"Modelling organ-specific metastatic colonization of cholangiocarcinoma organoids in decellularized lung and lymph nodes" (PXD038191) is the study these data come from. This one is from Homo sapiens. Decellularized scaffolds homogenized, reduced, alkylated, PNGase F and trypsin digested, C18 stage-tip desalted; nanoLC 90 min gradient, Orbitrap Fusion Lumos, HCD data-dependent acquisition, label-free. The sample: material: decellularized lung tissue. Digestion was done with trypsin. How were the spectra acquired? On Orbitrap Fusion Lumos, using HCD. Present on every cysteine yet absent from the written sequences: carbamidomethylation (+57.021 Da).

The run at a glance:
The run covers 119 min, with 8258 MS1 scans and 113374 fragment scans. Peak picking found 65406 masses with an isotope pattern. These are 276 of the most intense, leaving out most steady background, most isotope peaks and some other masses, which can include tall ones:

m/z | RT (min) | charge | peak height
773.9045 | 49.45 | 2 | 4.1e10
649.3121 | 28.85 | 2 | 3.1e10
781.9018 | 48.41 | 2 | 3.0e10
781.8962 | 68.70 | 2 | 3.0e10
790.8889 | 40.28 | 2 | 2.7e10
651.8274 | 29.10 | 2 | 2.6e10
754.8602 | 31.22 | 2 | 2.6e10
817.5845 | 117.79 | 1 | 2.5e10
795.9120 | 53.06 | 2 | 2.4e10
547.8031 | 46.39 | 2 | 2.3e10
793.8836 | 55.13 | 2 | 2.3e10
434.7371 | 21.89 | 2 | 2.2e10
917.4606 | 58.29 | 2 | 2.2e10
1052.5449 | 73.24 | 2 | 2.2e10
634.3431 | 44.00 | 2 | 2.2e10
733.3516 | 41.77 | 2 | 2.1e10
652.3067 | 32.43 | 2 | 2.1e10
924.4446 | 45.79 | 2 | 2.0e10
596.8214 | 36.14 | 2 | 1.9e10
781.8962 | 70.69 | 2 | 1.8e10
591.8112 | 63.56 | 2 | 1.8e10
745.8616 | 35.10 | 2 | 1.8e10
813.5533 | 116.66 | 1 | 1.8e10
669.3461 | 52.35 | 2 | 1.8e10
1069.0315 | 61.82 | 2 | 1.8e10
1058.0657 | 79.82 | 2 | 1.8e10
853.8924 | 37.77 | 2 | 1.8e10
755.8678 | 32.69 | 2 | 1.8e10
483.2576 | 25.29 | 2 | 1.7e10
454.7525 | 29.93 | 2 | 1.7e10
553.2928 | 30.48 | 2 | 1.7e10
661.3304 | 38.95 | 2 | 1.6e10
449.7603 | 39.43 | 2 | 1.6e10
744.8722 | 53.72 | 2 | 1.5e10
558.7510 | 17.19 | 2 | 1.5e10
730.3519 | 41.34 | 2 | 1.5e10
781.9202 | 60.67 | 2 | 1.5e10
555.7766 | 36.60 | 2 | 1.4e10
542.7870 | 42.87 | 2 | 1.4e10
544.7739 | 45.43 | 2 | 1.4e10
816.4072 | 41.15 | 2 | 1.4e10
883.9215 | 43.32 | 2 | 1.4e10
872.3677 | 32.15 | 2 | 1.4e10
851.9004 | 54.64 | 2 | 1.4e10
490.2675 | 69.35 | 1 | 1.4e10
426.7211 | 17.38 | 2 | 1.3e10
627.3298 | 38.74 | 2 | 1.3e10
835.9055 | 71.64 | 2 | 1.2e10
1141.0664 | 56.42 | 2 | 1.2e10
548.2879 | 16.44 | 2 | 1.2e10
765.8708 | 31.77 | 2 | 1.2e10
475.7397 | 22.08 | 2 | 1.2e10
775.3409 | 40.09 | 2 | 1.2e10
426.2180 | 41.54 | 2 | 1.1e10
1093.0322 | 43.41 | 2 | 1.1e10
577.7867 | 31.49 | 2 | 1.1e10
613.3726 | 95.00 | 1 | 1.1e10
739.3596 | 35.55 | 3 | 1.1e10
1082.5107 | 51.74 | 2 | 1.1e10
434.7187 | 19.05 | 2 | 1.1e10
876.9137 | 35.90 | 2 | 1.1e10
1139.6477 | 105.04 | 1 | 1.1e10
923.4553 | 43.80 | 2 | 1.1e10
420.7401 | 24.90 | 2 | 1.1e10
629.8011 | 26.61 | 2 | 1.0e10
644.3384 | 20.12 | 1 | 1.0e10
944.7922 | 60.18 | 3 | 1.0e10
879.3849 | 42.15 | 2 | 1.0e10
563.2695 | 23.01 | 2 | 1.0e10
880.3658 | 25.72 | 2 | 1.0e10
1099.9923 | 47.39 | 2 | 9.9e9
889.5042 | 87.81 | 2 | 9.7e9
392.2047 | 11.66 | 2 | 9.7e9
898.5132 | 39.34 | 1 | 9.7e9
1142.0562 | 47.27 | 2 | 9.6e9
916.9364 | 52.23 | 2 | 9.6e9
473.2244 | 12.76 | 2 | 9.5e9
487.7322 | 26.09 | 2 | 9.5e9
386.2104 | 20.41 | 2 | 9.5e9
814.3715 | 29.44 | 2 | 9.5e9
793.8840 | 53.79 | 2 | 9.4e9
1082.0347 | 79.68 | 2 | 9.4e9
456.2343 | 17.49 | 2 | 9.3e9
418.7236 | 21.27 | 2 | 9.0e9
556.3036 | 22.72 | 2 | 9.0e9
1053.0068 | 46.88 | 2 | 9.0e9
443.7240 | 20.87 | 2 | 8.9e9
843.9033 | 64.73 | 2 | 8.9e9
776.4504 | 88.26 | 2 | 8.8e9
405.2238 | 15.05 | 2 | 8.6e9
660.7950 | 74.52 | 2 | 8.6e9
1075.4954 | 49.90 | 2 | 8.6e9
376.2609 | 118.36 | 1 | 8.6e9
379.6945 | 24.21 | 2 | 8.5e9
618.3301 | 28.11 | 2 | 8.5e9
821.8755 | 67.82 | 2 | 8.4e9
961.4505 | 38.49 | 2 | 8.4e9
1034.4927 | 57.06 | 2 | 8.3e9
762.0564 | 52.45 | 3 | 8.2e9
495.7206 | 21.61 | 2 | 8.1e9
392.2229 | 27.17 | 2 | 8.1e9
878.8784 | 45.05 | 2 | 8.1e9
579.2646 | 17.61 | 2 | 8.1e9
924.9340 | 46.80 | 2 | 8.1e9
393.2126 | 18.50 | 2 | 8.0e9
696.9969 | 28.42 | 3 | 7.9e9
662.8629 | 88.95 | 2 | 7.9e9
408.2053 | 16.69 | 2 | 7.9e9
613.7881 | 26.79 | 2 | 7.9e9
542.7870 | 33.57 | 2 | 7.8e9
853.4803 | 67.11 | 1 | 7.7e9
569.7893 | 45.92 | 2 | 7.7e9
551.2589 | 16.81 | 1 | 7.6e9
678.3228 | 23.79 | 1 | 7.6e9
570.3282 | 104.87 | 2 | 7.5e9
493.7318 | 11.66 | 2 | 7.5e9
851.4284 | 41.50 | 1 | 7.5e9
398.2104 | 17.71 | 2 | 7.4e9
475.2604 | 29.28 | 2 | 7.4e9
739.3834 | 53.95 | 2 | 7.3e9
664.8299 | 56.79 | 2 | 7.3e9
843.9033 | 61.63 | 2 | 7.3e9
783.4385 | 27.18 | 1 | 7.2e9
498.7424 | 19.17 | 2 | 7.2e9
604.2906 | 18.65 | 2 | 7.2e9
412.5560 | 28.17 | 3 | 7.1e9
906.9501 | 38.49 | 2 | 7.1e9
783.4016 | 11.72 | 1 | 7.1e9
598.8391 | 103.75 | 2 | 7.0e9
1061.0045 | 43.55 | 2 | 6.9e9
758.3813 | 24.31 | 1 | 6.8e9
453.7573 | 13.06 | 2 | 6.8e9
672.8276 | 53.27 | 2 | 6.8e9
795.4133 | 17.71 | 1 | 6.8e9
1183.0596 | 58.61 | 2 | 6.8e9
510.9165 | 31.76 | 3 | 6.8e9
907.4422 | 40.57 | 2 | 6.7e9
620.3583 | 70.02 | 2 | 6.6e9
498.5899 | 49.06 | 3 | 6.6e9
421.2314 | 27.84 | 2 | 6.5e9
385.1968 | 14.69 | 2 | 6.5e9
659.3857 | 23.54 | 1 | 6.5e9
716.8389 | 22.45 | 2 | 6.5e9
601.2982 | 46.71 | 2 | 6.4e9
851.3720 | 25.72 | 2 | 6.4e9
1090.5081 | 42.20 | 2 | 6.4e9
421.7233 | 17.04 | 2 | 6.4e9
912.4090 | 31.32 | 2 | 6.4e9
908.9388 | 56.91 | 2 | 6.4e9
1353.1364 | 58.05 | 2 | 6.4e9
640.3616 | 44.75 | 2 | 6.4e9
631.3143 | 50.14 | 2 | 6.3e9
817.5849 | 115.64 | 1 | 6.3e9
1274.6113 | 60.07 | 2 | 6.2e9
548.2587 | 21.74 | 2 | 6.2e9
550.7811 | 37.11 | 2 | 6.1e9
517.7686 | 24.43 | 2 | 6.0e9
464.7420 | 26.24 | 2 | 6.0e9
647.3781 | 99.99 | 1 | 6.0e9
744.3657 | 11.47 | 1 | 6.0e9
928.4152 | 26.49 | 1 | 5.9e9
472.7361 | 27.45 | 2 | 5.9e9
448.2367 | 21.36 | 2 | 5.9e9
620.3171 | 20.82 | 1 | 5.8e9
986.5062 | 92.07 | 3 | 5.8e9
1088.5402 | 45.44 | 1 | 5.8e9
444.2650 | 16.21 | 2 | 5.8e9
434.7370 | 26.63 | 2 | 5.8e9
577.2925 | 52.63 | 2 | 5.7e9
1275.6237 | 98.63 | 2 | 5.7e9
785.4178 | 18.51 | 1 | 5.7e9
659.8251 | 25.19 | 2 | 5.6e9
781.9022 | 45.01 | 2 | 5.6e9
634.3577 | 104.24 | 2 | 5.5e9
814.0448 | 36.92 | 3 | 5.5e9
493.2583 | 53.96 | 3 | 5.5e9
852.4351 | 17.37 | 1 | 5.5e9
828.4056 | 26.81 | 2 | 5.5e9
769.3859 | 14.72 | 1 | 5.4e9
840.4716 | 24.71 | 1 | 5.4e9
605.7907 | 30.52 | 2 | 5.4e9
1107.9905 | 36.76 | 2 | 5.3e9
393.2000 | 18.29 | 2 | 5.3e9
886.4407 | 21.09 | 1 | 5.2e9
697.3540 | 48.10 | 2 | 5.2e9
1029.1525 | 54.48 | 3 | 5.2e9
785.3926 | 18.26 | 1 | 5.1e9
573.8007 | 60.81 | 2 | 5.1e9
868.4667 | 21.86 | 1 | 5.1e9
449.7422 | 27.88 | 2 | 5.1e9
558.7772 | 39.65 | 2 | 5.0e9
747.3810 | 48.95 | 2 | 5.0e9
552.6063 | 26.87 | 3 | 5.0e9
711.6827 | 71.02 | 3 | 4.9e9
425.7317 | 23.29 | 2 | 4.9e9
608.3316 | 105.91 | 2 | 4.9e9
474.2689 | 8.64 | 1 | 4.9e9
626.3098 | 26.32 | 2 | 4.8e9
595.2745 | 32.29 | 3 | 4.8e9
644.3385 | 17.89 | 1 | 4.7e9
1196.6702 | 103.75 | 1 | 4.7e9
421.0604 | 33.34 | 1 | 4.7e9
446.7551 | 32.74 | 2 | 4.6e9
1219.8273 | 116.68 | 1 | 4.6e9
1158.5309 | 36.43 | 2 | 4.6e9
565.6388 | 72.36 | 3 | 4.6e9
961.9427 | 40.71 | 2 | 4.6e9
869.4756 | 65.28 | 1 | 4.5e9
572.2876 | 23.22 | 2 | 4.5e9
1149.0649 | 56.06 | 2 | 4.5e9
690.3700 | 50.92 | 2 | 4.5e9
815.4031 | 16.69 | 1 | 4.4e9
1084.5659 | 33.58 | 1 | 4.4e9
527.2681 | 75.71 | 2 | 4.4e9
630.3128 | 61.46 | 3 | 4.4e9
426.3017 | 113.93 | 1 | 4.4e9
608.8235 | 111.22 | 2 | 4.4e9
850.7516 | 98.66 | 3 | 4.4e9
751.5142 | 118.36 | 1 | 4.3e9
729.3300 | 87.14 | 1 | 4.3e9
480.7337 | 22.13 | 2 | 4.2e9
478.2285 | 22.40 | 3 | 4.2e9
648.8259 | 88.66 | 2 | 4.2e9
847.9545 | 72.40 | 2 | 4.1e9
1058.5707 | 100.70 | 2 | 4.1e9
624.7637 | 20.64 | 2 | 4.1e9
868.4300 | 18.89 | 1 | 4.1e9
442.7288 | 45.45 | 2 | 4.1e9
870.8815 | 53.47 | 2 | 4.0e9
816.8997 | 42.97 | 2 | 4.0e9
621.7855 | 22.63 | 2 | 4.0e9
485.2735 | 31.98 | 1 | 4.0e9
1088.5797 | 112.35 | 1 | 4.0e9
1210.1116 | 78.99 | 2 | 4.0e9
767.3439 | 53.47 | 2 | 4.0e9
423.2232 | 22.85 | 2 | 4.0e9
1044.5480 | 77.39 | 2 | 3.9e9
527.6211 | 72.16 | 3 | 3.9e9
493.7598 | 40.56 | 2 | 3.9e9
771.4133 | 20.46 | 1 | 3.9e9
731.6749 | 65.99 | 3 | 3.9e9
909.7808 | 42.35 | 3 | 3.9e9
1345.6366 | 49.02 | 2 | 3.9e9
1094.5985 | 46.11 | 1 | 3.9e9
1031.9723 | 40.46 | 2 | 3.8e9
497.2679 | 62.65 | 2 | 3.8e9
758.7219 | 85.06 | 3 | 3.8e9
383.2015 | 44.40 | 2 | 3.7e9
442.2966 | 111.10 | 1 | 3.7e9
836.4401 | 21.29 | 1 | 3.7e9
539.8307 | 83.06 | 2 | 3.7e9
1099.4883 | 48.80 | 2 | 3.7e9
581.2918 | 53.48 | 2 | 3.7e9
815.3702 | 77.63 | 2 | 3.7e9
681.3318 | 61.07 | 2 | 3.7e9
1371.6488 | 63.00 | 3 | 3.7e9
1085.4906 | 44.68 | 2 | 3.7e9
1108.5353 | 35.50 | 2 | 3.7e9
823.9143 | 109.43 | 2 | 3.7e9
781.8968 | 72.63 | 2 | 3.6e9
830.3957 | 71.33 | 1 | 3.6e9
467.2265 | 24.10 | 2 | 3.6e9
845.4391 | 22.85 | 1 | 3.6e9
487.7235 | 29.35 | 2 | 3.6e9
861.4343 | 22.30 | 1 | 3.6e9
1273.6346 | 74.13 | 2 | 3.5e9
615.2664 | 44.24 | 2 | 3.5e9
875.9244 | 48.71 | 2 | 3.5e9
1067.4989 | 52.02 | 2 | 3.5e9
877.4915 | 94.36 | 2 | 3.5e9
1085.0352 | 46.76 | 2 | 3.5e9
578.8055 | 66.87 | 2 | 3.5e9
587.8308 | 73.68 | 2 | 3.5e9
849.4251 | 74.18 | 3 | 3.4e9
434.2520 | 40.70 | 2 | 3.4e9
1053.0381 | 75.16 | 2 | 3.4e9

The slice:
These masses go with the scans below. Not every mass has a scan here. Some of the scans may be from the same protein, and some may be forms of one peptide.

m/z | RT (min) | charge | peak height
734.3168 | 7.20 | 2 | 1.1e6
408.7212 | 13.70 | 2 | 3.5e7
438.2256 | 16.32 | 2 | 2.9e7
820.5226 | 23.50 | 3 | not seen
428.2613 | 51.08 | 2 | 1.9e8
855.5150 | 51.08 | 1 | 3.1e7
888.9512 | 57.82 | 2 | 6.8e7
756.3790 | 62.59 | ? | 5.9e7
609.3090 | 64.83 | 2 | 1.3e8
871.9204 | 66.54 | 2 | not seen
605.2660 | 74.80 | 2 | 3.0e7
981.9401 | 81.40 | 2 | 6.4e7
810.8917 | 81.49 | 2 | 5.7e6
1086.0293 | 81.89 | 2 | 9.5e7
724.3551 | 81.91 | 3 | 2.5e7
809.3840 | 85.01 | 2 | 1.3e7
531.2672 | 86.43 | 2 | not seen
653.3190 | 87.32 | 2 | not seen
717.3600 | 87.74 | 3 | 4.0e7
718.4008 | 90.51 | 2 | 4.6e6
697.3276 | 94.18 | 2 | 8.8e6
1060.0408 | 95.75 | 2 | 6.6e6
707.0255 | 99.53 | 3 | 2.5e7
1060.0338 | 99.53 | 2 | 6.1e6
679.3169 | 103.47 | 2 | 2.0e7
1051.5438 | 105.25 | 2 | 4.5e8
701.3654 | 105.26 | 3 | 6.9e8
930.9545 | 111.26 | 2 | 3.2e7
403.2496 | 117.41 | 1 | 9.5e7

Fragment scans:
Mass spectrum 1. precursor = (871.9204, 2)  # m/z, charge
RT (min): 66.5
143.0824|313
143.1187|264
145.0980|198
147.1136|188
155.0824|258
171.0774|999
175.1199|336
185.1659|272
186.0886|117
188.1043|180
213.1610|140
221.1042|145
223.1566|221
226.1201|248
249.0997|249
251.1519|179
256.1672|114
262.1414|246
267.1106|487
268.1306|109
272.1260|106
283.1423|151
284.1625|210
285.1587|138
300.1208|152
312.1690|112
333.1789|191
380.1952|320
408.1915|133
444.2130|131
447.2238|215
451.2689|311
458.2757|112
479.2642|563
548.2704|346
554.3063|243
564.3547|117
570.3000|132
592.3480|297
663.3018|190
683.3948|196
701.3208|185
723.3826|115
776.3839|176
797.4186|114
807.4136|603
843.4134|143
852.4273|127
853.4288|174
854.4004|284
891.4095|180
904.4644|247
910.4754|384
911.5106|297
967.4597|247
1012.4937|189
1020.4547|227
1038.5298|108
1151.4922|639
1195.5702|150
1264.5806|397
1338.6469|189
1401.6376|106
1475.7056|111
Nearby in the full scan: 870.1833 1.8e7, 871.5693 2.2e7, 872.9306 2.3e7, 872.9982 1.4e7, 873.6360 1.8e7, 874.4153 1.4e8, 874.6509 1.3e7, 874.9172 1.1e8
Possible sequences:
  VIEHIMEDLDTNADK (secure, 99%)
Protein: Protein S100-A9 (S100A9, P06702)
Peak assignments:
y1 147.1136
y2 262.1414
y3 333.1789
y4 447.2238
y5 548.2704
y6 663.3018
y7 776.3839
y8 891.4095
y9 1020.4547
y10 1151.4922
y11 1264.5806
y12 1401.6376
y12++ 701.3208
b2 213.1610
b4 479.2642
b5 592.3480
b6 723.3826
b7 852.4273
b8 967.4597
b10 1195.5702
a2 185.1659
a4 451.2689
a5 564.3547
int. IEH 380.1952
int. LDTN 444.2130

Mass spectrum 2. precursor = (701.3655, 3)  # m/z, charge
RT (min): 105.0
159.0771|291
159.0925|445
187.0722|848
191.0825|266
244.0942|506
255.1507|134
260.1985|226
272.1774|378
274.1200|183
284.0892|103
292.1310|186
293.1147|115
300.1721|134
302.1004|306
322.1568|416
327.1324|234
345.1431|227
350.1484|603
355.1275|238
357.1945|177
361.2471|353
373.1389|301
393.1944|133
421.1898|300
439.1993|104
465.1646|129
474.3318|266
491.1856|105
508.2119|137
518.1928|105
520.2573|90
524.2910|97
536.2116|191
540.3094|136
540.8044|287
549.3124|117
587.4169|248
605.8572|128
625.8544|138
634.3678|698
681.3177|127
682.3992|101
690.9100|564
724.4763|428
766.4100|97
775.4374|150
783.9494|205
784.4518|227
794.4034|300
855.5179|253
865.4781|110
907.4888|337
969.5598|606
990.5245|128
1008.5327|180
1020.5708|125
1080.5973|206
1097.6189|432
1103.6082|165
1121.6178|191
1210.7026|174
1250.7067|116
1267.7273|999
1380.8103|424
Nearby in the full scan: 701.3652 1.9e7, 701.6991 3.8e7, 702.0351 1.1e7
Possible sequences:
  ADGEYWLGLQNMHLLTLK (secure, 99%)
Protein: Microfibril-associated glycoprotein 4 (MFAP4, P55083)
Peak assignments:
y2 260.1985
y3 361.2471
y4 474.3318
y5 587.4169
y6 724.4763
y7 855.5179
y8 969.5598
y9 1097.6189
y9++ 549.3124
y10 1210.7026
y10++ 605.8572
y11 1267.7273
y11++ 634.3678
y12 1380.8103
y12++ 690.9100
y13++ 783.9494
y14++ 865.4781
b2 187.0722
b3 244.0942
b4 373.1389
y9-NH3 1080.5973
y9-H2O++ 540.3094
y9-NH3++ 540.8044
y11-NH3 1250.7067
y11-NH3++ 625.8544
y12-NH3++ 682.3992
y13-NH3++ 775.4374
b4-H2O 355.1275
b5-H2O 518.1928
a2 159.0771
a4 345.1431
int. WL-CO 272.1774
int. DGE-H2O 284.0892
int. EY 293.1147
int. WL 300.1721
int. DGE 302.1004
int. WLG 357.1945
int. DGEY 465.1646
int. YWLG 520.2573
immonium W 159.0925
y13++ isotope 784.4518

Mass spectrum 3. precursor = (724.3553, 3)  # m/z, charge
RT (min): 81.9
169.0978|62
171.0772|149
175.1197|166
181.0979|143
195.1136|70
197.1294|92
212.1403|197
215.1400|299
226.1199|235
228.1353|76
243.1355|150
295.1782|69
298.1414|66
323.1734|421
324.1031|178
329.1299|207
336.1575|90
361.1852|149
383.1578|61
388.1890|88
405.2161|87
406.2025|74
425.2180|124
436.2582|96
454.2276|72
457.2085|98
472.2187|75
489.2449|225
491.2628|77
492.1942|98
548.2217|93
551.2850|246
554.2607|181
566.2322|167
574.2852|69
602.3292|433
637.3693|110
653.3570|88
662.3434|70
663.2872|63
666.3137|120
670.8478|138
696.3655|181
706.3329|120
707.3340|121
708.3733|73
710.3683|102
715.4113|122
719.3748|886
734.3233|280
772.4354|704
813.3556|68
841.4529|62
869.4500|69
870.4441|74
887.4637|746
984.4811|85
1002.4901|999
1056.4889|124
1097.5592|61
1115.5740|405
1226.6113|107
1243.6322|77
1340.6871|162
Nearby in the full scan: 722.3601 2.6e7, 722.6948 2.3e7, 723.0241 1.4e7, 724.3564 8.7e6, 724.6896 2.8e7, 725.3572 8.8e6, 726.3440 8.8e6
Possible sequences:
  EIYCPAPPQIDN(deam)GIIQGER (secure, 99%)
Protein: Isoform 1 of Complement decay-accelerating factor (CD55, P08174-2) (or a close relative)
Peak assignments:
y1 175.1197
y3 361.1852
y3++ 181.0979
y4 489.2449
y5 602.3292
y6 715.4113
y7 772.4354
y8 887.4637
y9 1002.4901
y10 1115.5740
y11 1243.6322
y12 1340.6871
y12++ 670.8478
y13++ 719.3748
b2 243.1355
b3 406.2025
b4 566.2322
b5 663.2872
b6 734.3233
b9 1056.4889
y4-NH3 472.2187
y8-H2O 869.4500
y8-NH3 870.4441
y9-H2O 984.4811
y10-H2O 1097.5592
y11-NH3 1226.6113
y13-H2O++ 710.3683
b3-H2O 388.1890
b4-H2O 548.2217
a2 215.1400
int. PA 169.0978
int. PP 195.1136
int. PQ 226.1199
int. PPQ 323.1734
int. YC 324.1031
int. CPA 329.1299
int. PPQI 436.2582
int. PAPPQ 491.2628
int. YCPA 492.1942
int. PPQID 551.2850
int. PPQIDN(deam) 666.3137

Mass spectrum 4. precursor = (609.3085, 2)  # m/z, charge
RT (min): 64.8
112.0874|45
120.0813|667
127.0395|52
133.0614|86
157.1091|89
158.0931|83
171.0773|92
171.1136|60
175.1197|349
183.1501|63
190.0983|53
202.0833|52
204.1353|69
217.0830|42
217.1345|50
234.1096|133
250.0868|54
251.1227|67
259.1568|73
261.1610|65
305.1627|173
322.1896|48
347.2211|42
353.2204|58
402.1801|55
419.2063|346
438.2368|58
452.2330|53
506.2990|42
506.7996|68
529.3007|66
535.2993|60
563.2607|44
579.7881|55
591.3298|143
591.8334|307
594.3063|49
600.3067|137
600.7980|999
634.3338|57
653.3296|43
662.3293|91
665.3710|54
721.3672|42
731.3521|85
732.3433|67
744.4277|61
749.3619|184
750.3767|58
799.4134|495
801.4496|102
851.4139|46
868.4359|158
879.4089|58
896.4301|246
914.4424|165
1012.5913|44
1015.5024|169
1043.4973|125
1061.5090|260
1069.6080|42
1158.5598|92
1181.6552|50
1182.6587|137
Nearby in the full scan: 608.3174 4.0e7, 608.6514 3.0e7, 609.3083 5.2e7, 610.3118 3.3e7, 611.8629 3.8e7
Possible sequences:
  RFN(deam)GSVSFFR (secure, 99%)
Protein: Microfibril-associated glycoprotein 4 (MFAP4, P55083)
Peak assignments:
y1 175.1197
y2 322.1896
y7 799.4134
y8 914.4424
y9 1061.5090
b3 419.2063
b5 563.2607
b6 662.3293
b7 749.3619
b8 896.4301
b9 1043.4973
y1-H2O 157.1091
y1-NH3 158.0931
y2-NH3 305.1627
y3-NH3 452.2330
b3-NH3 402.1801
b7-H2O 731.3521
b8-NH3 879.4089
a6 634.3338
a7 721.3672
a8 868.4359
a9 1015.5024
precursor-H2O++ 600.3067
precursor-NH3++ 600.7980
immonium R-NH3 112.0874
immonium F 120.0813

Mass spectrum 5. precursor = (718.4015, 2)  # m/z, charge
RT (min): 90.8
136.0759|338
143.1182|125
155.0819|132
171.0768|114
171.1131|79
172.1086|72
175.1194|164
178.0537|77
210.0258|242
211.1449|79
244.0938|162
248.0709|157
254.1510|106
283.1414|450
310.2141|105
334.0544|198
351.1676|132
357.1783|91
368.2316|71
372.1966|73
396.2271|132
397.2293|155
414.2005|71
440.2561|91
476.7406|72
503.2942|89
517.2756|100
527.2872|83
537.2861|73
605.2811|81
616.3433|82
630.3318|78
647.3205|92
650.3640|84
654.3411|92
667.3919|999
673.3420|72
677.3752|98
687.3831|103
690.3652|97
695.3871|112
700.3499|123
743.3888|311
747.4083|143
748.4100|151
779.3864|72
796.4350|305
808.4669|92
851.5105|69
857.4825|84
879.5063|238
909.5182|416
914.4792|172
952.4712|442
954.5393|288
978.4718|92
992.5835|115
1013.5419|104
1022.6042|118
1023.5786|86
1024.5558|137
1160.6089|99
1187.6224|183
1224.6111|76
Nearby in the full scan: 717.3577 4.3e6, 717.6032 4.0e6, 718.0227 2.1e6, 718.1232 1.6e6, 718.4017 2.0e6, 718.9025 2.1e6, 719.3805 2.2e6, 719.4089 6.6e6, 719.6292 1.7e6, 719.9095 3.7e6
Possible sequences:
  GIDQLLEPPGLGAR (probable, 90%)
Protein: Stabilin-1 (STAB1, Q9NY15)
Peak assignments:
y1 175.1194
y7 667.3919
y8 796.4350
y9 909.5182
y10 1022.6042
b2 171.1131
b4 414.2005
b5 527.2872
y7-NH3 650.3640
y10-NH3++ 503.2942
a2 143.1182
int. IDQ 357.1783
int. PGLGA 396.2271

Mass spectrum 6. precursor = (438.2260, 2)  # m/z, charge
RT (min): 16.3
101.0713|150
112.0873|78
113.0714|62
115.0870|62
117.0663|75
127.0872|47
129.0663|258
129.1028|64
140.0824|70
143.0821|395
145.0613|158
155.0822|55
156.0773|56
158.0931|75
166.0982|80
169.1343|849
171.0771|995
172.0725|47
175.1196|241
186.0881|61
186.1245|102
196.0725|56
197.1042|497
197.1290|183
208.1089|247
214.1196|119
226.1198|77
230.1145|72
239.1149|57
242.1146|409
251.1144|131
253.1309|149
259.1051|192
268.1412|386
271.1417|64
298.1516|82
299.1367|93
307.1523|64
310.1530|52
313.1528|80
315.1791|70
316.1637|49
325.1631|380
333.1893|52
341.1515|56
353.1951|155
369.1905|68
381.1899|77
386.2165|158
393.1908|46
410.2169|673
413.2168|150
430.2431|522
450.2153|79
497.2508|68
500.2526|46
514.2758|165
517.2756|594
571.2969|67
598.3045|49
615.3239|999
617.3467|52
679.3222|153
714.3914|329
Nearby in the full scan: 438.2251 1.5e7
Possible sequences: not identified

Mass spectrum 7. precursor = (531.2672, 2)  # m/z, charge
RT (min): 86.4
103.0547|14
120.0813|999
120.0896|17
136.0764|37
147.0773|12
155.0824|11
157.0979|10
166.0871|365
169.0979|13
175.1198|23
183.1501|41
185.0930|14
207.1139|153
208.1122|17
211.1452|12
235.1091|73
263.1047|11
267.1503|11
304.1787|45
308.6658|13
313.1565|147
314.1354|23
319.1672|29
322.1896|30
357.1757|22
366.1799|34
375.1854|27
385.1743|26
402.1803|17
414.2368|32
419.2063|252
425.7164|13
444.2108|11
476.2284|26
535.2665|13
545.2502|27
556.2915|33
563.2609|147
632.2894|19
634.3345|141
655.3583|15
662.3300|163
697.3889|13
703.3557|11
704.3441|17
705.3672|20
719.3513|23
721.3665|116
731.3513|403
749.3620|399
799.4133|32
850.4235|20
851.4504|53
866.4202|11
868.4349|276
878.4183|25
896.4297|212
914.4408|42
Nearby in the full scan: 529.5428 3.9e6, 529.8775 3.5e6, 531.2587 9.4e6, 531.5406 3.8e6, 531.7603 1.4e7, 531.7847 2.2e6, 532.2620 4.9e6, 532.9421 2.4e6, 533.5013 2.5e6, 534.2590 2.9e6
Possible sequences:
  FN(deam)GSVSFFR (outside chance, 30%)
  FNGSVSFFR isolated at M+1 (outside chance, 25%)
Deamidation and a 13C precursor both add about 1 Da.
Protein: Microfibril-associated glycoprotein 4 (MFAP4, P55083), if the peptide is right
Peak assignments under the best match:
y1 175.1198
y2 322.1896
y4 556.2915
y5 655.3583
y7 799.4133
y8 914.4408
b2 263.1047
y2-H2O 304.1787
y8-H2O 896.4297
a2 235.1091
immonium F 120.0813

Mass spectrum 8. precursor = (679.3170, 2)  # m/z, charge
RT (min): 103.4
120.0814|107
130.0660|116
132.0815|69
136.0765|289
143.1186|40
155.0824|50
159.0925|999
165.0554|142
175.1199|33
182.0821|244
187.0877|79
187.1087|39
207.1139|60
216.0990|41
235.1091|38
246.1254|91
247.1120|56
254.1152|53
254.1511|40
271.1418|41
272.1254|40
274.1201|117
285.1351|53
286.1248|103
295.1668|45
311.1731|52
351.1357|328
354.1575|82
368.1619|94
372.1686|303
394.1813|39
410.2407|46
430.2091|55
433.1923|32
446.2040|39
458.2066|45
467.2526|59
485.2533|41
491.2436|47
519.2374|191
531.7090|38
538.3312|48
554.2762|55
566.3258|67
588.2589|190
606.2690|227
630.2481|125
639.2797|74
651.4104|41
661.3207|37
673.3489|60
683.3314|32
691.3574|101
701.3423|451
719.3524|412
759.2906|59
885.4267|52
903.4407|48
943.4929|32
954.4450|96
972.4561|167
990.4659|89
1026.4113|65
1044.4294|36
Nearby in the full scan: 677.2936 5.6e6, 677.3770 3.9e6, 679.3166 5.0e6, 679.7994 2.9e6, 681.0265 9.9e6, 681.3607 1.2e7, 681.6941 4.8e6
Possible sequences:
  SFHFSLPSSWY (secure, 99%)
Protein: Isoform 1 of Complement decay-accelerating factor (CD55, P08174-2)
Peak assignments:
y1 182.0821
y2 368.1619
y5 639.2797
b2 235.1091
b3 372.1686
b4 519.2374
b5 606.2690
b6 719.3524
b8 903.4407
b9 990.4659
b3-H2O 354.1575
b5-H2O 588.2589
b6-H2O 701.3423
b8-H2O 885.4267
b9-H2O 972.4561
a2 207.1139
a4 491.2436
a6 691.3574
int. SW-CO 246.1254
int. PSS-H2O 254.1152
int. PSS 272.1254
int. SW 274.1201
int. FH 285.1351
int. PSSW 458.2066
int. HFSL 485.2533
immonium F 120.0814
immonium Y 136.0765
immonium W 159.0925

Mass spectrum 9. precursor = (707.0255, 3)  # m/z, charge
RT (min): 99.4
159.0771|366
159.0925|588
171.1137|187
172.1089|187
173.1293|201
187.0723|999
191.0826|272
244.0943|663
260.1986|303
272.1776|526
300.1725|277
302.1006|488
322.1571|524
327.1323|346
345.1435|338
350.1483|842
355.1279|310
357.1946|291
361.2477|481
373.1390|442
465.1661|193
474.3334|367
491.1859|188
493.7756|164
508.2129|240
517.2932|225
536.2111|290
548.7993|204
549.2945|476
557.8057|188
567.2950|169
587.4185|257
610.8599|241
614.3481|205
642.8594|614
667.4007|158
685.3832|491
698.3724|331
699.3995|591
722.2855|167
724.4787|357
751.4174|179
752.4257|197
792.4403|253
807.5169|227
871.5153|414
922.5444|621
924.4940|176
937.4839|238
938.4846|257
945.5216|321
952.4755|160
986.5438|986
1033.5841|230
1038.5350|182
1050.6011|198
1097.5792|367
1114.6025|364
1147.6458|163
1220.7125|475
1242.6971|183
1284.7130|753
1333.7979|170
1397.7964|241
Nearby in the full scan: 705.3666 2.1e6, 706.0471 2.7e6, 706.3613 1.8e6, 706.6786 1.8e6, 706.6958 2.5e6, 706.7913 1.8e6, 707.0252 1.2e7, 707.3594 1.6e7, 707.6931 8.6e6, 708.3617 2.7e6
Relative to scan 2, this peptide measures about 16.98 Da heavier. Recurring here: scan 2's b2, b3, b4, y2, y3, y4, y5 and y6. Moved by the same mass, divided by the ion's charge: scan 2's y8 to 986.5438, y9 to 1114.6025, y9++ to 557.8057, y10++ to 614.3481, y11 to 1284.7130.
Possible sequences:
  ADGEYWLGLQN(deam)M(ox)HLLTLK (secure, 99%)
Protein: Microfibril-associated glycoprotein 4 (MFAP4, P55083)
Peak assignments:
y2 260.1986
y3 361.2477
y4 474.3334
y5 587.4185
y6 724.4787
y7 871.5153
y8 986.5438
y8++ 493.7756
y9 1114.6025
y9++ 557.8057
y10++ 614.3481
y11 1284.7130
y11++ 642.8594
y12 1397.7964
y12++ 699.3995
y13++ 792.4403
b2 187.0723
b3 244.0943
b4 373.1390
b6 722.2855
y7-CH4SO 807.5169
y8-CH4SO 922.5444
y9-CH4SO 1050.6011
y9-NH3 1097.5792
y9-H2O++ 548.7993
y9-NH3++ 549.2945
y11-CH4SO 1220.7125
y11-CH4SO++ 610.8599
y12-CH4SO 1333.7979
y12-CH4SO++ 667.4007
b4-H2O 355.1279
a2 159.0771
a4 345.1435
int. LG 171.1137
int. WL-CO 272.1776
int. WL 300.1725
int. DGE 302.1006
int. WLG 357.1946
int. DGEY 465.1661
immonium W 159.0925

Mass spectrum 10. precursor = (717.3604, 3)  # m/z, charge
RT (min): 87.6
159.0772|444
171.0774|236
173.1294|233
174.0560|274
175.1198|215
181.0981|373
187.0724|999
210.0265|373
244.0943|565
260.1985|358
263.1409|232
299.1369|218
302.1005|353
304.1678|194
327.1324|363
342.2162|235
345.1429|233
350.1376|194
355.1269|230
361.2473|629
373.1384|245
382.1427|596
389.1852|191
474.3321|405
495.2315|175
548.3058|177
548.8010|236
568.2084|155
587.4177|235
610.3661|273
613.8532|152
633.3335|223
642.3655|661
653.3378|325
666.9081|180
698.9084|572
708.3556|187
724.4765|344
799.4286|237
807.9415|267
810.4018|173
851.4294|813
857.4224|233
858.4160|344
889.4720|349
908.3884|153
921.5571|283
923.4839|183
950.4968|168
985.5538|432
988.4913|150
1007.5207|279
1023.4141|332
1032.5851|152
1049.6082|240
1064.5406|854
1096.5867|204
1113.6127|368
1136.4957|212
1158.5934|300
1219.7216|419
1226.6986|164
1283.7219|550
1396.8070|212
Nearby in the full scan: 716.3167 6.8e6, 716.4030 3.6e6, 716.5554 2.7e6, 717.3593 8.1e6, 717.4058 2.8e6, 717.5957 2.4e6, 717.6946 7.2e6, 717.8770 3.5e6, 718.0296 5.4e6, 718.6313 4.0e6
Against scan 9, this peptide measures about 31.00 Da heavier. The peaks in common include that scan's b2, b3, b4, y2, y3, y4, y5 and y6. Moved by the same mass, divided by the ion's charge: that scan's y13++ to 807.9415.
Possible sequences:
  ADGEYW(diox)LGLQNM(ox)HLLTLK (probable, 90%)
Protein: Microfibril-associated glycoprotein 4 (MFAP4, P55083)
Peak assignments:
y2 260.1985
y3 361.2473
y4 474.3321
y5 587.4177
y6 724.4765
y8 985.5538
y9 1113.6127
y10 1226.6986
y10++ 613.8532
y11 1283.7219
y11++ 642.3655
y12 1396.8070
y12++ 698.9084
y13++ 807.9415
y14++ 889.4720
b2 187.0724
b3 244.0943
b4 373.1384
y8-CH4SO 921.5571
y9-NH3 1096.5867
y9-H2O++ 548.3058
y9-NH3++ 548.8010
y11-CH4SO 1219.7216
y11-CH4SO++ 610.3661
y12-CH4SO++ 666.9081
y13-NH3++ 799.4286
b4-H2O 355.1269
a2 159.0772
a4 345.1429
int. DGE 302.1005
int. GEY 350.1376
int. YW(diox) 382.1427
int. W(diox)LG 389.1852
int. GEYW(diox) 568.2084

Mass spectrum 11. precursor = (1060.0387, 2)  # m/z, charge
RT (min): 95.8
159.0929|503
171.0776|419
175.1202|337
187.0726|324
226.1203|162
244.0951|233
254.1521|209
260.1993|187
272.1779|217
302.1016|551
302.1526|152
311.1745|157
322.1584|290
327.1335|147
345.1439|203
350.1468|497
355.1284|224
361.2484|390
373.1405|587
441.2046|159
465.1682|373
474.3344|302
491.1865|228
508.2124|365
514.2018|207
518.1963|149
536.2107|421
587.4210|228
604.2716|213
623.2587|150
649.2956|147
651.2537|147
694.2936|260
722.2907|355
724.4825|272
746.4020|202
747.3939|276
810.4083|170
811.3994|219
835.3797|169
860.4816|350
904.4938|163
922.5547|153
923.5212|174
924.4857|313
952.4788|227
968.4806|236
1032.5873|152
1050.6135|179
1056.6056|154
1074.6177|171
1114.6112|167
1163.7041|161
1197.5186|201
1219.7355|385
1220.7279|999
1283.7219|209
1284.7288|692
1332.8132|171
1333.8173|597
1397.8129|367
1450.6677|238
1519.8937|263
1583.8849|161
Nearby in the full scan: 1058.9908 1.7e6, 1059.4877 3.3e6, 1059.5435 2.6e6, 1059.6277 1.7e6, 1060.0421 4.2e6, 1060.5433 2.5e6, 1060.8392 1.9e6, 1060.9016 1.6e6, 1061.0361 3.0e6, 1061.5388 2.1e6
The same neutral mass as scan 9, in a different charge state, but 4 min earlier. Shared peaks include scan 9's y2, y3, y4, y5, y6, y9, y11 and y12.
Possible sequences:
  ADGEYWLGLQN(deam)M(ox)HLLTLK (favoured, 65%)
  ADGEYWLGLQ(deam)NM(ox)HLLTLK (outside chance, 30%)
The site of the modification is ambiguous.
Protein: Microfibril-associated glycoprotein 4 (MFAP4, P55083)
Peak assignments under the best match:
y2 260.1993
y3 361.2484
y4 474.3344
y5 587.4210
y6 724.4825
y9 1114.6112
y11 1284.7288
y12 1397.8129
y13 1583.8849
b2 187.0726
b3 244.0951
b4 373.1405
b5 536.2107
b6 722.2907
b7 835.3797
y9-CH4SO 1050.6135
y13-CH4SO 1519.8937
b4-H2O 355.1284
b5-H2O 518.1963
a4 345.1439
a5 508.2124
a6 694.2936
int. DGE 302.1016
int. DGEY 465.1682
immonium W 159.0929

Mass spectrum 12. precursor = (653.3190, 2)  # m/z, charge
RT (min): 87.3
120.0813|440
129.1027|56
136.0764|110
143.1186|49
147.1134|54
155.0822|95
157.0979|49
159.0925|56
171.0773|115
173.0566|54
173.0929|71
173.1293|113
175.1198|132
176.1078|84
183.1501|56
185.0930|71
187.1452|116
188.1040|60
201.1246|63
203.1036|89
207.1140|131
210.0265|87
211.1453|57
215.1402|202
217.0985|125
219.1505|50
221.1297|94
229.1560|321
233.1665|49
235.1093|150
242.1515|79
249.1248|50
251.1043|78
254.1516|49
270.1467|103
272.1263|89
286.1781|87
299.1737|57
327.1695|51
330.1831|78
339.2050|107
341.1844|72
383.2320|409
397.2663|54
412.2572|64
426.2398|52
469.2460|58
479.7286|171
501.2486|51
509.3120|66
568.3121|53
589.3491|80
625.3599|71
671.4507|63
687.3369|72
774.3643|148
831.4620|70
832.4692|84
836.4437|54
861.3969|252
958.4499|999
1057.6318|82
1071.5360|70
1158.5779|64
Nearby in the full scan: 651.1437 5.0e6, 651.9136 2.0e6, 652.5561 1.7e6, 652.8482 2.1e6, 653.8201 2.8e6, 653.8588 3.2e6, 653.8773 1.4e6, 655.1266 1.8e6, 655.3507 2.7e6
Possible sequences:
  FSLPSSWYYR (secure, 99%)
Protein: Isoform 1 of Complement decay-accelerating factor (CD55, P08174-2)
Peak assignments:
y1 175.1198
y3 501.2486
y4 687.3369
y5 774.3643
y6 861.3969
y7 958.4499
y7++ 479.7286
y8 1071.5360
y9 1158.5779
b2 235.1093
b2-H2O 217.0985
b3-H2O 330.1831
a2 207.1140
int. PS-CO 157.0979
int. SL-CO 173.1293
int. LP-CO 183.1501
int. PS 185.0930
int. SL 201.1246
int. LP 211.1453
int. PSS 272.1263
immonium F 120.0813
immonium Y 136.0764
immonium W 159.0925

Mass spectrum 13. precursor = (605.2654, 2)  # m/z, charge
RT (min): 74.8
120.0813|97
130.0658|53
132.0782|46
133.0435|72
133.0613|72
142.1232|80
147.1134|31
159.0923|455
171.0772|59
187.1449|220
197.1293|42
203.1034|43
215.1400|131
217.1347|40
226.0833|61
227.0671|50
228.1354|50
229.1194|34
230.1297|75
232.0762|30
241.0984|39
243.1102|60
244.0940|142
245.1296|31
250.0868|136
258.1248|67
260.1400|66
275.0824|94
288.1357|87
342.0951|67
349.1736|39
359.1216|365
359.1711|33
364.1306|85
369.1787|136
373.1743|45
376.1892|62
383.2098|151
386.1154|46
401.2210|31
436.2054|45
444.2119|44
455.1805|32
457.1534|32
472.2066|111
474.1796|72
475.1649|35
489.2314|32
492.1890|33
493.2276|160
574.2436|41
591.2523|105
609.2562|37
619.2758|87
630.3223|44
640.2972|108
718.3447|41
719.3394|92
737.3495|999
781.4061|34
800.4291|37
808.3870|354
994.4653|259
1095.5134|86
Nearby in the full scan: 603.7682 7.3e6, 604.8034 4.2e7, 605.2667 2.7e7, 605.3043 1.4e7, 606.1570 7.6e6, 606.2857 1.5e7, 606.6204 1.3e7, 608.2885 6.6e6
Possible sequences:
  DQDLFVQNCA (secure, 99%)
Protein: Microfibril-associated glycoprotein 4 (MFAP4, P55083)
Peak assignments:
y2 250.0868
y3 364.1306
y4 492.1890
b2 244.0940
b3 359.1216
b4 472.2066
b5 619.2758
b6 718.3447
y2-H2O 232.0762
y4-H2O 474.1796
y4-NH3 475.1649
b2-H2O 226.0833
b2-NH3 227.0671
b3-NH3 342.0951
b4-NH3 455.1805
a4 444.2119
int. DLF 376.1892
immonium F 120.0813
immonium C(cam) 133.0435

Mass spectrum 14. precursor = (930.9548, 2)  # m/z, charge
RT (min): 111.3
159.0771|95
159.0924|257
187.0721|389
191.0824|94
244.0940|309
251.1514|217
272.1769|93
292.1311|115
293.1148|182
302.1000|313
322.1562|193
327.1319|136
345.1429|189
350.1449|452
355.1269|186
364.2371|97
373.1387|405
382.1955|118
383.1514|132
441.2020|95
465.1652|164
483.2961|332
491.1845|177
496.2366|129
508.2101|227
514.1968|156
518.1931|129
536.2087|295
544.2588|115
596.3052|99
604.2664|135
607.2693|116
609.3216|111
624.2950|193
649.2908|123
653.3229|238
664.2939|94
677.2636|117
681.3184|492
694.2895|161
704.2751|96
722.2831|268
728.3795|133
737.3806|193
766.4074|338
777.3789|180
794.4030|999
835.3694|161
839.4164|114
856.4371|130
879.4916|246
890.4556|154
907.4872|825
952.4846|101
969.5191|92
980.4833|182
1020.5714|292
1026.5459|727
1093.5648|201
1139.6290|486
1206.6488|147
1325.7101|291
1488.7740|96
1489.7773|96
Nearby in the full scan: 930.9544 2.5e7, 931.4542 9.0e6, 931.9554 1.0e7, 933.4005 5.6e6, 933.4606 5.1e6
Relative to scan 2, this peptide measures about 241.18 Da lighter. The peaks in common include that scan's b2, b3 and b4. Moved by the same mass: that scan's y6 to 483.2961 (y4 here), y8 to 728.3795 (y6 here), y9 to 856.4371 (y7 here), y10 to 969.5191 (y8 here), y11 to 1026.5459 (y9 here).
Possible sequences:
  ADGEYWLGLQNMHLLT (secure, 99%)
Protein: Microfibril-associated glycoprotein 4 (MFAP4, P55083)
Peak assignments:
y4 483.2961
y6 728.3795
y7 856.4371
y8 969.5191
y9 1026.5459
y10 1139.6290
y11 1325.7101
y12 1488.7740
b2 187.0721
b3 244.0940
b4 373.1387
b6 722.2831
b7 835.3694
y7-NH3 839.4164
b4-H2O 355.1269
b5-H2O 518.1931
b6-H2O 704.2751
a2 159.0771
a4 345.1429
a6 694.2895
int. DGE 302.1000
int. HLL 364.2371
int. MHL 382.1955
int. NMH 383.1514
int. DGEY 465.1652
int. NMHL 496.2366
immonium W 159.0924
y12 isotope 1489.7773

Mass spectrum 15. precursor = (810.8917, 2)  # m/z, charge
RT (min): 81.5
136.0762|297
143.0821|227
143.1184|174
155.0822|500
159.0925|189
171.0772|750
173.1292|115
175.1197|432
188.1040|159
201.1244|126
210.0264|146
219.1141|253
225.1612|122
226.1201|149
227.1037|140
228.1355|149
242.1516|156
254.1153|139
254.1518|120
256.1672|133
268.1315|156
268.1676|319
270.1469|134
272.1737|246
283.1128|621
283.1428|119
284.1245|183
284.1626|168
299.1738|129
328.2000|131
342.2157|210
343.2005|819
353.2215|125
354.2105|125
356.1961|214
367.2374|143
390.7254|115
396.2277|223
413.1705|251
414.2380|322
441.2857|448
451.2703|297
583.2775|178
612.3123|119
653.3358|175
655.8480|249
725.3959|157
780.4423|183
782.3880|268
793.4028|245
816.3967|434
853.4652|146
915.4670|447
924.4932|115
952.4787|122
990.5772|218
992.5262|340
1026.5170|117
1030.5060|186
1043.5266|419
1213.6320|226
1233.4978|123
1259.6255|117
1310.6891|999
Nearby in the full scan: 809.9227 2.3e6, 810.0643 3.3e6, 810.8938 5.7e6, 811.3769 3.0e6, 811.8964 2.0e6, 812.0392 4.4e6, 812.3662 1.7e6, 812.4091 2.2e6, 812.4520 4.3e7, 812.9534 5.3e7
Possible sequences:
  M(ox)YPGLQVYTFTER (secure, 99%)
Protein: Alpha-N-acetyl-neuraminyl-2,3-beta-galactosyl-1,3-N-acetyl-galactosaminide alpha-2,6-sialyltransferase (ST6GALNAC4, Q9H4F1)
Peak assignments:
y1 175.1197
y5 653.3358
y6 816.3967
y7 915.4670
y8 1043.5266
y10 1213.6320
y11 1310.6891
y11++ 655.8480
a2 283.1128
int. PGL 268.1676
int. GLQ 299.1738
int. PGLQ 396.2277
immonium Y 136.0762

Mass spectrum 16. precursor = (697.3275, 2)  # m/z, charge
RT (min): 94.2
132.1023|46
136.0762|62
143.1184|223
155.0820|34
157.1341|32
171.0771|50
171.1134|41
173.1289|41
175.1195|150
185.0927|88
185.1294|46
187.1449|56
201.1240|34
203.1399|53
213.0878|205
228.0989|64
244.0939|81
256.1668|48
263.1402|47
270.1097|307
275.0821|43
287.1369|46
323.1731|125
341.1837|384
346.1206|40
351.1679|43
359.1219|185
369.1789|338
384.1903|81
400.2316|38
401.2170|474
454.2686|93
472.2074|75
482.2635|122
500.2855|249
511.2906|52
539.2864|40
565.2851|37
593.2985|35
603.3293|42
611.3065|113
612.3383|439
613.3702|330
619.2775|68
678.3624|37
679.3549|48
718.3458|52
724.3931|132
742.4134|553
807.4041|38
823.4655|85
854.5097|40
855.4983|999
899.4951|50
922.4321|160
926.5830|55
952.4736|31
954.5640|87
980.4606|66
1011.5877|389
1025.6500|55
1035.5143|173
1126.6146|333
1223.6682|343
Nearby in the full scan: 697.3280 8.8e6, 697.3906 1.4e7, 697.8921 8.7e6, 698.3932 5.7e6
Relative to scan 13, this peptide measures about 184.12 Da heavier. The peaks in common include scan 13's b2, b3, b4, b5 and b6.
Possible sequences:
  DQDLFVQNCAAL (probable, 90%)
Protein: Microfibril-associated glycoprotein 4 (MFAP4, P55083)
Peak assignments:
y1 132.1023
y2 203.1399
b2 244.0939
b3 359.1219
b4 472.2074
b5 619.2775
b6 718.3458
y2-H2O 185.1294
y3-H2O 256.1668

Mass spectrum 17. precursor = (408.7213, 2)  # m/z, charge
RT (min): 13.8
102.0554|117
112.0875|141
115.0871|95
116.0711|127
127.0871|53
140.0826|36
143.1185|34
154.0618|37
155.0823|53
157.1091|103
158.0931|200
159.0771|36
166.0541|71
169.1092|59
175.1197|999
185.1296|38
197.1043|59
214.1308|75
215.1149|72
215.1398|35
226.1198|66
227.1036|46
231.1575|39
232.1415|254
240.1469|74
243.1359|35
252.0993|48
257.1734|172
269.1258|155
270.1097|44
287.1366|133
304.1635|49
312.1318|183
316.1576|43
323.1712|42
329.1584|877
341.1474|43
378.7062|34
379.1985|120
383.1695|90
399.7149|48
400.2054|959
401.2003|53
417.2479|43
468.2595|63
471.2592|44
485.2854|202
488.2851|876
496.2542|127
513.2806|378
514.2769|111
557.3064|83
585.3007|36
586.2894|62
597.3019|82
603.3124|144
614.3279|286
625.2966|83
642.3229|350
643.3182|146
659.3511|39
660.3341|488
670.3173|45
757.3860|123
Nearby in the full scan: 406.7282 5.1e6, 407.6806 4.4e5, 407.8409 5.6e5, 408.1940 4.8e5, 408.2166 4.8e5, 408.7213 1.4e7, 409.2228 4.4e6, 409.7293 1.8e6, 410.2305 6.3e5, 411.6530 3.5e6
Possible sequences:
  RGDALER (secure, 99%)
Protein: Microfibril-associated glycoprotein 4 (MFAP4, P55083)
Peak assignments:
y1 175.1197
y2 304.1635
y3 417.2479
y4 488.2851
y5 603.3124
y6 660.3341
b2 214.1308
b3 329.1584
b5 513.2806
b6 642.3229
y1-H2O 157.1091
y1-NH3 158.0931
y2-NH3 287.1366
y4-NH3 471.2592
y5-H2O 585.3007
y5-NH3 586.2894
b2-NH3 197.1043
b3-NH3 312.1318
b4-NH3 383.1695
b5-NH3 496.2542
b6-NH3 625.2966
a5 485.2854
a6 614.3279
precursor-H2O++ 399.7149
precursor-NH3++ 400.2054
int. AL 185.1296
int. LE-CO 215.1398
int. LE 243.1359
immonium E 102.0554
immonium R-NH3 112.0875

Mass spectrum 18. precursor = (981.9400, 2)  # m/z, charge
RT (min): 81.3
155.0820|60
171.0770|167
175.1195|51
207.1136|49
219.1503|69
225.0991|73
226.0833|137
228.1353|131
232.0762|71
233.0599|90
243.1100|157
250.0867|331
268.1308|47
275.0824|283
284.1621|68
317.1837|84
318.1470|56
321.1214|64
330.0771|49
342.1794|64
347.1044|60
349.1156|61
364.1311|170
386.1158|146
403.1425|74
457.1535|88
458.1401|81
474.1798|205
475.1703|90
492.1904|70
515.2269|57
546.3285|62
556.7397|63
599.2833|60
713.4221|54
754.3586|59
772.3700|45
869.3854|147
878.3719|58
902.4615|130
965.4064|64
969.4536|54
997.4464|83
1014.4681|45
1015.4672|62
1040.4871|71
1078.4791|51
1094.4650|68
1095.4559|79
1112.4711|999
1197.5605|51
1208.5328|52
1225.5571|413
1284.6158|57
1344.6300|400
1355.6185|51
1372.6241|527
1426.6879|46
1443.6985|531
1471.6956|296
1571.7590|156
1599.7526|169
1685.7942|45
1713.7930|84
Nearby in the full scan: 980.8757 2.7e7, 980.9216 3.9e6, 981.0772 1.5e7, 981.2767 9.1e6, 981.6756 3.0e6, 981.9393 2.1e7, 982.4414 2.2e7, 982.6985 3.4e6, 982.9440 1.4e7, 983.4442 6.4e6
Compared with scan 13, this peptide measures about 753.35 Da heavier. Recurring here: that scan's y2, y3 and y4. Moved by the same mass: that scan's b2 to 997.4464 (b8 here), b3 to 1112.4711 (b9 here), b4 to 1225.5571 (b10 here), b5 to 1372.6241 (b11 here), b6 to 1471.6956 (b12 here).
Possible sequences:
  FSTFDRDQDLFVQNCA (secure, 99%)
Protein: Microfibril-associated glycoprotein 4 (MFAP4, P55083)
Peak assignments:
y2 250.0867
y3 364.1311
y4 492.1904
b6 754.3586
b7 869.3854
b8 997.4464
b9 1112.4711
b9++ 556.7397
b10 1225.5571
b11 1372.6241
b12 1471.6956
b13 1599.7526
b14 1713.7930
y2-H2O 232.0762
y3-NH3 347.1044
y4-H2O 474.1798
b3-H2O 318.1470
b9-H2O 1094.4650
b10-NH3 1208.5328
a2 207.1136
a8 969.4536
a10 1197.5605
a11 1344.6300
a12 1443.6985
a13 1571.7590
a14 1685.7942
int. VQ 228.1353
int. QN 243.1100
int. NC 275.0824
int. VQN 342.1794
int. QNC 403.1425
int. DRDQ 515.2269

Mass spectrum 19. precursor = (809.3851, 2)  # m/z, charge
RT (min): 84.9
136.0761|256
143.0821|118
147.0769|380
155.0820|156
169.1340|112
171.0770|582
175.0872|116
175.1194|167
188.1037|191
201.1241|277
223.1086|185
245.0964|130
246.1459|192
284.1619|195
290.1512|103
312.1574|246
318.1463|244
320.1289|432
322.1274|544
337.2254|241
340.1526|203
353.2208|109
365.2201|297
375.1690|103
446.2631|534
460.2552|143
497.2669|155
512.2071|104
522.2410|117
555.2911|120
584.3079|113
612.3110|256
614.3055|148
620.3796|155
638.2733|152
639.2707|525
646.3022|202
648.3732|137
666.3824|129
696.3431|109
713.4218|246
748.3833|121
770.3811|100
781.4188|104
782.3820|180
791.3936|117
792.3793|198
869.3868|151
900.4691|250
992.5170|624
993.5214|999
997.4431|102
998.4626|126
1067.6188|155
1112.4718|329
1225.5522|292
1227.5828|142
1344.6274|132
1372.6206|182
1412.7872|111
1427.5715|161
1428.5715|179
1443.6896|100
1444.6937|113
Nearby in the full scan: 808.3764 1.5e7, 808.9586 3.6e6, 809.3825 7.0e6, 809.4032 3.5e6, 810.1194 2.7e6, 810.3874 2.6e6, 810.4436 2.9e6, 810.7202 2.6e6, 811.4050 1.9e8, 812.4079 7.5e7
Compared with scan 18, the neutral mass is about 345.11 Da lighter. The peaks in common include scan 18's b7, b8, b9, b10 and b11. Shifted by that mass: that scan's y4 to 147.0769 (y1 here).
Possible sequences:
  FSTFDRDQDLFVQ (probable, 85%)
Protein: Microfibril-associated glycoprotein 4 (MFAP4, P55083)
Peak assignments:
y1 147.0769
y2 246.1459
b7 869.3868
b8 997.4431
b9 1112.4718
b10 1225.5522
b11 1372.6206
b3-H2O 318.1463
a11 1344.6274

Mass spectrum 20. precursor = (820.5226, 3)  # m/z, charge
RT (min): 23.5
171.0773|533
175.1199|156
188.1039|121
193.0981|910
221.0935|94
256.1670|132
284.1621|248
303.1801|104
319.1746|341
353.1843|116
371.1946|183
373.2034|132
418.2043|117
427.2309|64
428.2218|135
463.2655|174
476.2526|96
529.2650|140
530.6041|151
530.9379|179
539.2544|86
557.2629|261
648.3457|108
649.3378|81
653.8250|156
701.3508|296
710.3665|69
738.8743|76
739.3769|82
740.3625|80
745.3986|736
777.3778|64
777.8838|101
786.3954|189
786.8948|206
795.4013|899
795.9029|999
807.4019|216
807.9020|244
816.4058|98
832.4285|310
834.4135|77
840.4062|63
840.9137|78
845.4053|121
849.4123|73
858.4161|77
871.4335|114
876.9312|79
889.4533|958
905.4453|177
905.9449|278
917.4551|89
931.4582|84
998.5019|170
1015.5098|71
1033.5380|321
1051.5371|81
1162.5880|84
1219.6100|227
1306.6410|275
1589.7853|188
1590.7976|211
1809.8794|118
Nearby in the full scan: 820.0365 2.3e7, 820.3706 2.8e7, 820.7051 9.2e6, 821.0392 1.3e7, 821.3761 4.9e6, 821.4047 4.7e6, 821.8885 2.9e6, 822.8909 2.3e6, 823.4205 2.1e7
Possible sequences: not identified

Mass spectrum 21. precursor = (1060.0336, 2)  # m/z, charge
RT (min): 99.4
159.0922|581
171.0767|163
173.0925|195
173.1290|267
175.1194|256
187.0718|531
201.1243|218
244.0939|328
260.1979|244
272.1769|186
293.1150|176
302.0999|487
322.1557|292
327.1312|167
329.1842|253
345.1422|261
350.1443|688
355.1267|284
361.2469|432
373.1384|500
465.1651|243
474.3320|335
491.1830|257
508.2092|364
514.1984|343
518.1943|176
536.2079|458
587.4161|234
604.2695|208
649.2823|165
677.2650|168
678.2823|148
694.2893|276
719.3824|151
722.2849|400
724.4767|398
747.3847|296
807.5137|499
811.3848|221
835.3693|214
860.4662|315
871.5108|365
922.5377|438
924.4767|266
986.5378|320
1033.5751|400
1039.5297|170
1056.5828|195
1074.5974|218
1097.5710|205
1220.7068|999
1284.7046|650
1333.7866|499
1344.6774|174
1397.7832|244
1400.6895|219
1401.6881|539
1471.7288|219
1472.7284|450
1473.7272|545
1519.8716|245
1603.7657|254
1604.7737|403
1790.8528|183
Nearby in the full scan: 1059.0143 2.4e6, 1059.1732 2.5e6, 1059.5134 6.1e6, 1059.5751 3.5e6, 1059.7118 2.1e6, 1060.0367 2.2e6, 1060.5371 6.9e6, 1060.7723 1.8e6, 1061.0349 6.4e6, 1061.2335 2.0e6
Same neutral mass as scan 9, in a different charge state and at about the same time. The peaks in common include that scan's y3, y4, y5, y6, y7, y8, y11 and y12.
Possible sequences:
  ADGEYWLGLQN(deam)M(ox)HLLTLK (secure, 99%)
Protein: Microfibril-associated glycoprotein 4 (MFAP4, P55083)
Peak assignments:
y2 260.1979
y3 361.2469
y4 474.3320
y5 587.4161
y6 724.4767
y7 871.5108
y8 986.5378
y11 1284.7046
y12 1397.7832
b2 187.0718
b3 244.0939
b4 373.1384
b5 536.2079
b6 722.2849
b7 835.3693
y7-CH4SO 807.5137
y8-CH4SO 922.5377
y9-NH3 1097.5710
y11-CH4SO 1220.7068
y12-CH4SO 1333.7866
y13-CH4SO 1519.8716
b4-H2O 355.1267
b5-H2O 518.1943
a4 345.1422
a5 508.2092
a6 694.2893
int. DGE 302.0999
int. DGEY 465.1651
immonium W 159.0922

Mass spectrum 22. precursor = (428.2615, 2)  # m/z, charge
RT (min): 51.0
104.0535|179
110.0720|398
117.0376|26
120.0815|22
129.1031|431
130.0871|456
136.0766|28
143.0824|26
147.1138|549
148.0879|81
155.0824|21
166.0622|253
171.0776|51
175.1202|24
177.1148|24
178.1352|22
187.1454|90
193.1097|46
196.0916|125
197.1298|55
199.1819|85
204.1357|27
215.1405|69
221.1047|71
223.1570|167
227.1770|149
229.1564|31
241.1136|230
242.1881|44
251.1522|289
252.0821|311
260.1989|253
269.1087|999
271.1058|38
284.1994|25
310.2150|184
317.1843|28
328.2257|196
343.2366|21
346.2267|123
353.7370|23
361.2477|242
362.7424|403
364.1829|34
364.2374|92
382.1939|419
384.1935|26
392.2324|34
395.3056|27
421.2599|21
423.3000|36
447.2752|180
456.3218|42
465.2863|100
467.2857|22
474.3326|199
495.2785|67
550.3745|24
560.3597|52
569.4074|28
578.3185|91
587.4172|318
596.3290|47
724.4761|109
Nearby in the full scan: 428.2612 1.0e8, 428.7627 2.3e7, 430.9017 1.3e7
Relative to scan 2, this peptide measures about 1246.57 Da lighter. The peaks in common include scan 2's y2, y3, y4, y5 and y6.
Possible sequences:
  MHLLTLK (secure, 99%)
Protein: Microfibril-associated glycoprotein 4 (MFAP4, P55083)
Peak assignments:
y1 147.1138
y2 260.1989
y3 361.2477
y4 474.3326
y5 587.4172
y6 724.4761
y6++ 362.7424
b2 269.1087
b3 382.1939
b4 495.2785
b5 596.3290
y1-H2O 129.1031
y1-NH3 130.0871
y2-H2O 242.1881
y3-H2O 343.2366
y4-H2O 456.3218
y4-NH3++ 229.1564
y5-H2O 569.4074
y6-H2O++ 353.7370
b3-H2O 364.1829
b5-H2O 578.3185
a2 241.1136
a4 467.2857
int. LT-CO 187.1454
int. LT-H2O 197.1298
int. LL-CO 199.1819
int. LT 215.1405
int. HL-CO 223.1570
int. LL 227.1770
int. HL 251.1522
int. LLT-H2O 310.2150
int. LLT 328.2257
int. HLL 364.2374
int. HLLT 465.2863
immonium M 104.0535
immonium H 110.0720

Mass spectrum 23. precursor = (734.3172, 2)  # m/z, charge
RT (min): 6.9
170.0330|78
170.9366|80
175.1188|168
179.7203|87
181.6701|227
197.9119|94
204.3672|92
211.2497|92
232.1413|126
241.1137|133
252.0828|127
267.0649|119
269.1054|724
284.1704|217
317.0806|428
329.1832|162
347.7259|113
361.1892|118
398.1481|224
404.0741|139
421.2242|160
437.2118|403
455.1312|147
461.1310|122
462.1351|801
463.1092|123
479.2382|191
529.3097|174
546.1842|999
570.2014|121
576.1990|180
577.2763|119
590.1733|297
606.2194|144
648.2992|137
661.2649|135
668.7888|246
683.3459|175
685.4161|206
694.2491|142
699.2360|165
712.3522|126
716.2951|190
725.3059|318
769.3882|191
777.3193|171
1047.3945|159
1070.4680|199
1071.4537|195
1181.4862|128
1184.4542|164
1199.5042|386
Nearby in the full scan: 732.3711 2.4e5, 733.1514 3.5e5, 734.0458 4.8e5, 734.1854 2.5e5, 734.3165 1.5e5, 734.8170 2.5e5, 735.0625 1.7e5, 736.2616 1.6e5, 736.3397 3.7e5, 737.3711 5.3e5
Possible sequences:
  MHEGDEGPGHHHK (secure, 99%)
Protein: Protein S100-A9 (S100A9, P06702)
Peak assignments:
y2 284.1704
y3 421.2242
y6 712.3522
y7 769.3882
y10 1070.4680
y11 1199.5042
y12++ 668.7888
b2 269.1054
b3 398.1481
b5 570.2014
b6 699.2360
b10 1047.3945
b11 1184.4542
b12++ 661.2649
y11-H2O 1181.4862
a2 241.1137
precursor-H2O++ 725.3059

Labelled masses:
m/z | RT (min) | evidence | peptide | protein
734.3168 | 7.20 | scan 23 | MHEGDEGPGHHHK | S100A9
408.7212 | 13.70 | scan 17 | RGDALER | MFAP4
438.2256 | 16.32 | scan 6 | unknown | -
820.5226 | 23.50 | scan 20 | unknown | -
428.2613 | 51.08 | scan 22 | MHLLTLK | MFAP4
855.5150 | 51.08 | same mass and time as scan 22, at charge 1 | MHLLTLK | MFAP4
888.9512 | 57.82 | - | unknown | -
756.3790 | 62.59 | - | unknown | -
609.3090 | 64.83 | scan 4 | RFN(deam)GSVSFFR | MFAP4
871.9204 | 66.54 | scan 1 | VIEHIMEDLDTNADK | S100A9
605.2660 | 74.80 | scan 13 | DQDLFVQNCA | MFAP4
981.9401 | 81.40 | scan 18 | FSTFDRDQDLFVQNCA | MFAP4
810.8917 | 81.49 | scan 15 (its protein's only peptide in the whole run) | M(ox)YPGLQVYTFTER | ST6GALNAC4 (rests on one peptide)
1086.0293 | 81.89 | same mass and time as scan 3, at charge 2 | EIYCPAPPQIDN(deam)GIIQGER | CD55 (or a close relative)
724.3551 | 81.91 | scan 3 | EIYCPAPPQIDN(deam)GIIQGER | CD55 (or a close relative)
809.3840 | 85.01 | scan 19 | FSTFDRDQDLFVQ | MFAP4
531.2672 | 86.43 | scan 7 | FN(deam)GSVSFFR (only a guess) | MFAP4, if the peptide is right
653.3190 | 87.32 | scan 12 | FSLPSSWYYR | CD55
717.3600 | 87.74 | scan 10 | ADGEYW(diox)LGLQNM(ox)HLLTLK | MFAP4
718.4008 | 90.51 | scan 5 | GIDQLLEPPGLGAR | STAB1
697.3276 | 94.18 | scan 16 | DQDLFVQNCAAL | MFAP4
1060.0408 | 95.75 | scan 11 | ADGEYWLGLQN(deam)M(ox)HLLTLK (site uncertain) | MFAP4
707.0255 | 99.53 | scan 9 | ADGEYWLGLQN(deam)M(ox)HLLTLK | MFAP4
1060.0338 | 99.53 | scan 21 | ADGEYWLGLQN(deam)M(ox)HLLTLK | MFAP4
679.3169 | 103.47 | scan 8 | SFHFSLPSSWY | CD55
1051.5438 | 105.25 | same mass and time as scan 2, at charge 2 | ADGEYWLGLQNMHLLTLK | MFAP4
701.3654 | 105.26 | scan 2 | ADGEYWLGLQNMHLLTLK | MFAP4
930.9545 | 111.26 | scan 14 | ADGEYWLGLQNMHLLT | MFAP4
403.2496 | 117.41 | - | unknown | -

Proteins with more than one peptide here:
- Scans 1 and 23: 2 peptides of Protein S100-A9 (S100A9, P06702). These scans cover residues 58-72 and 94-106 of its 114 residues.
- Scans 2, 4, 9, 10, 11, 13, 14, 16, 17, 18, 19, 21 and 22: 9 peptides of Microfibril-associated glycoprotein 4 (MFAP4, P55083). These scans cover residues 26-32, 85-94, 106-123 and 185-202 of its 255 residues. Scan 7 may belong here too.
- Scans 3, 8 and 12: 3 peptides of Isoform 1 of Complement decay-accelerating factor (CD55, P08174-2). These scans cover residues 222-240 and 388-400 of its 440 residues. 1 of the peptides could also come from a close relative.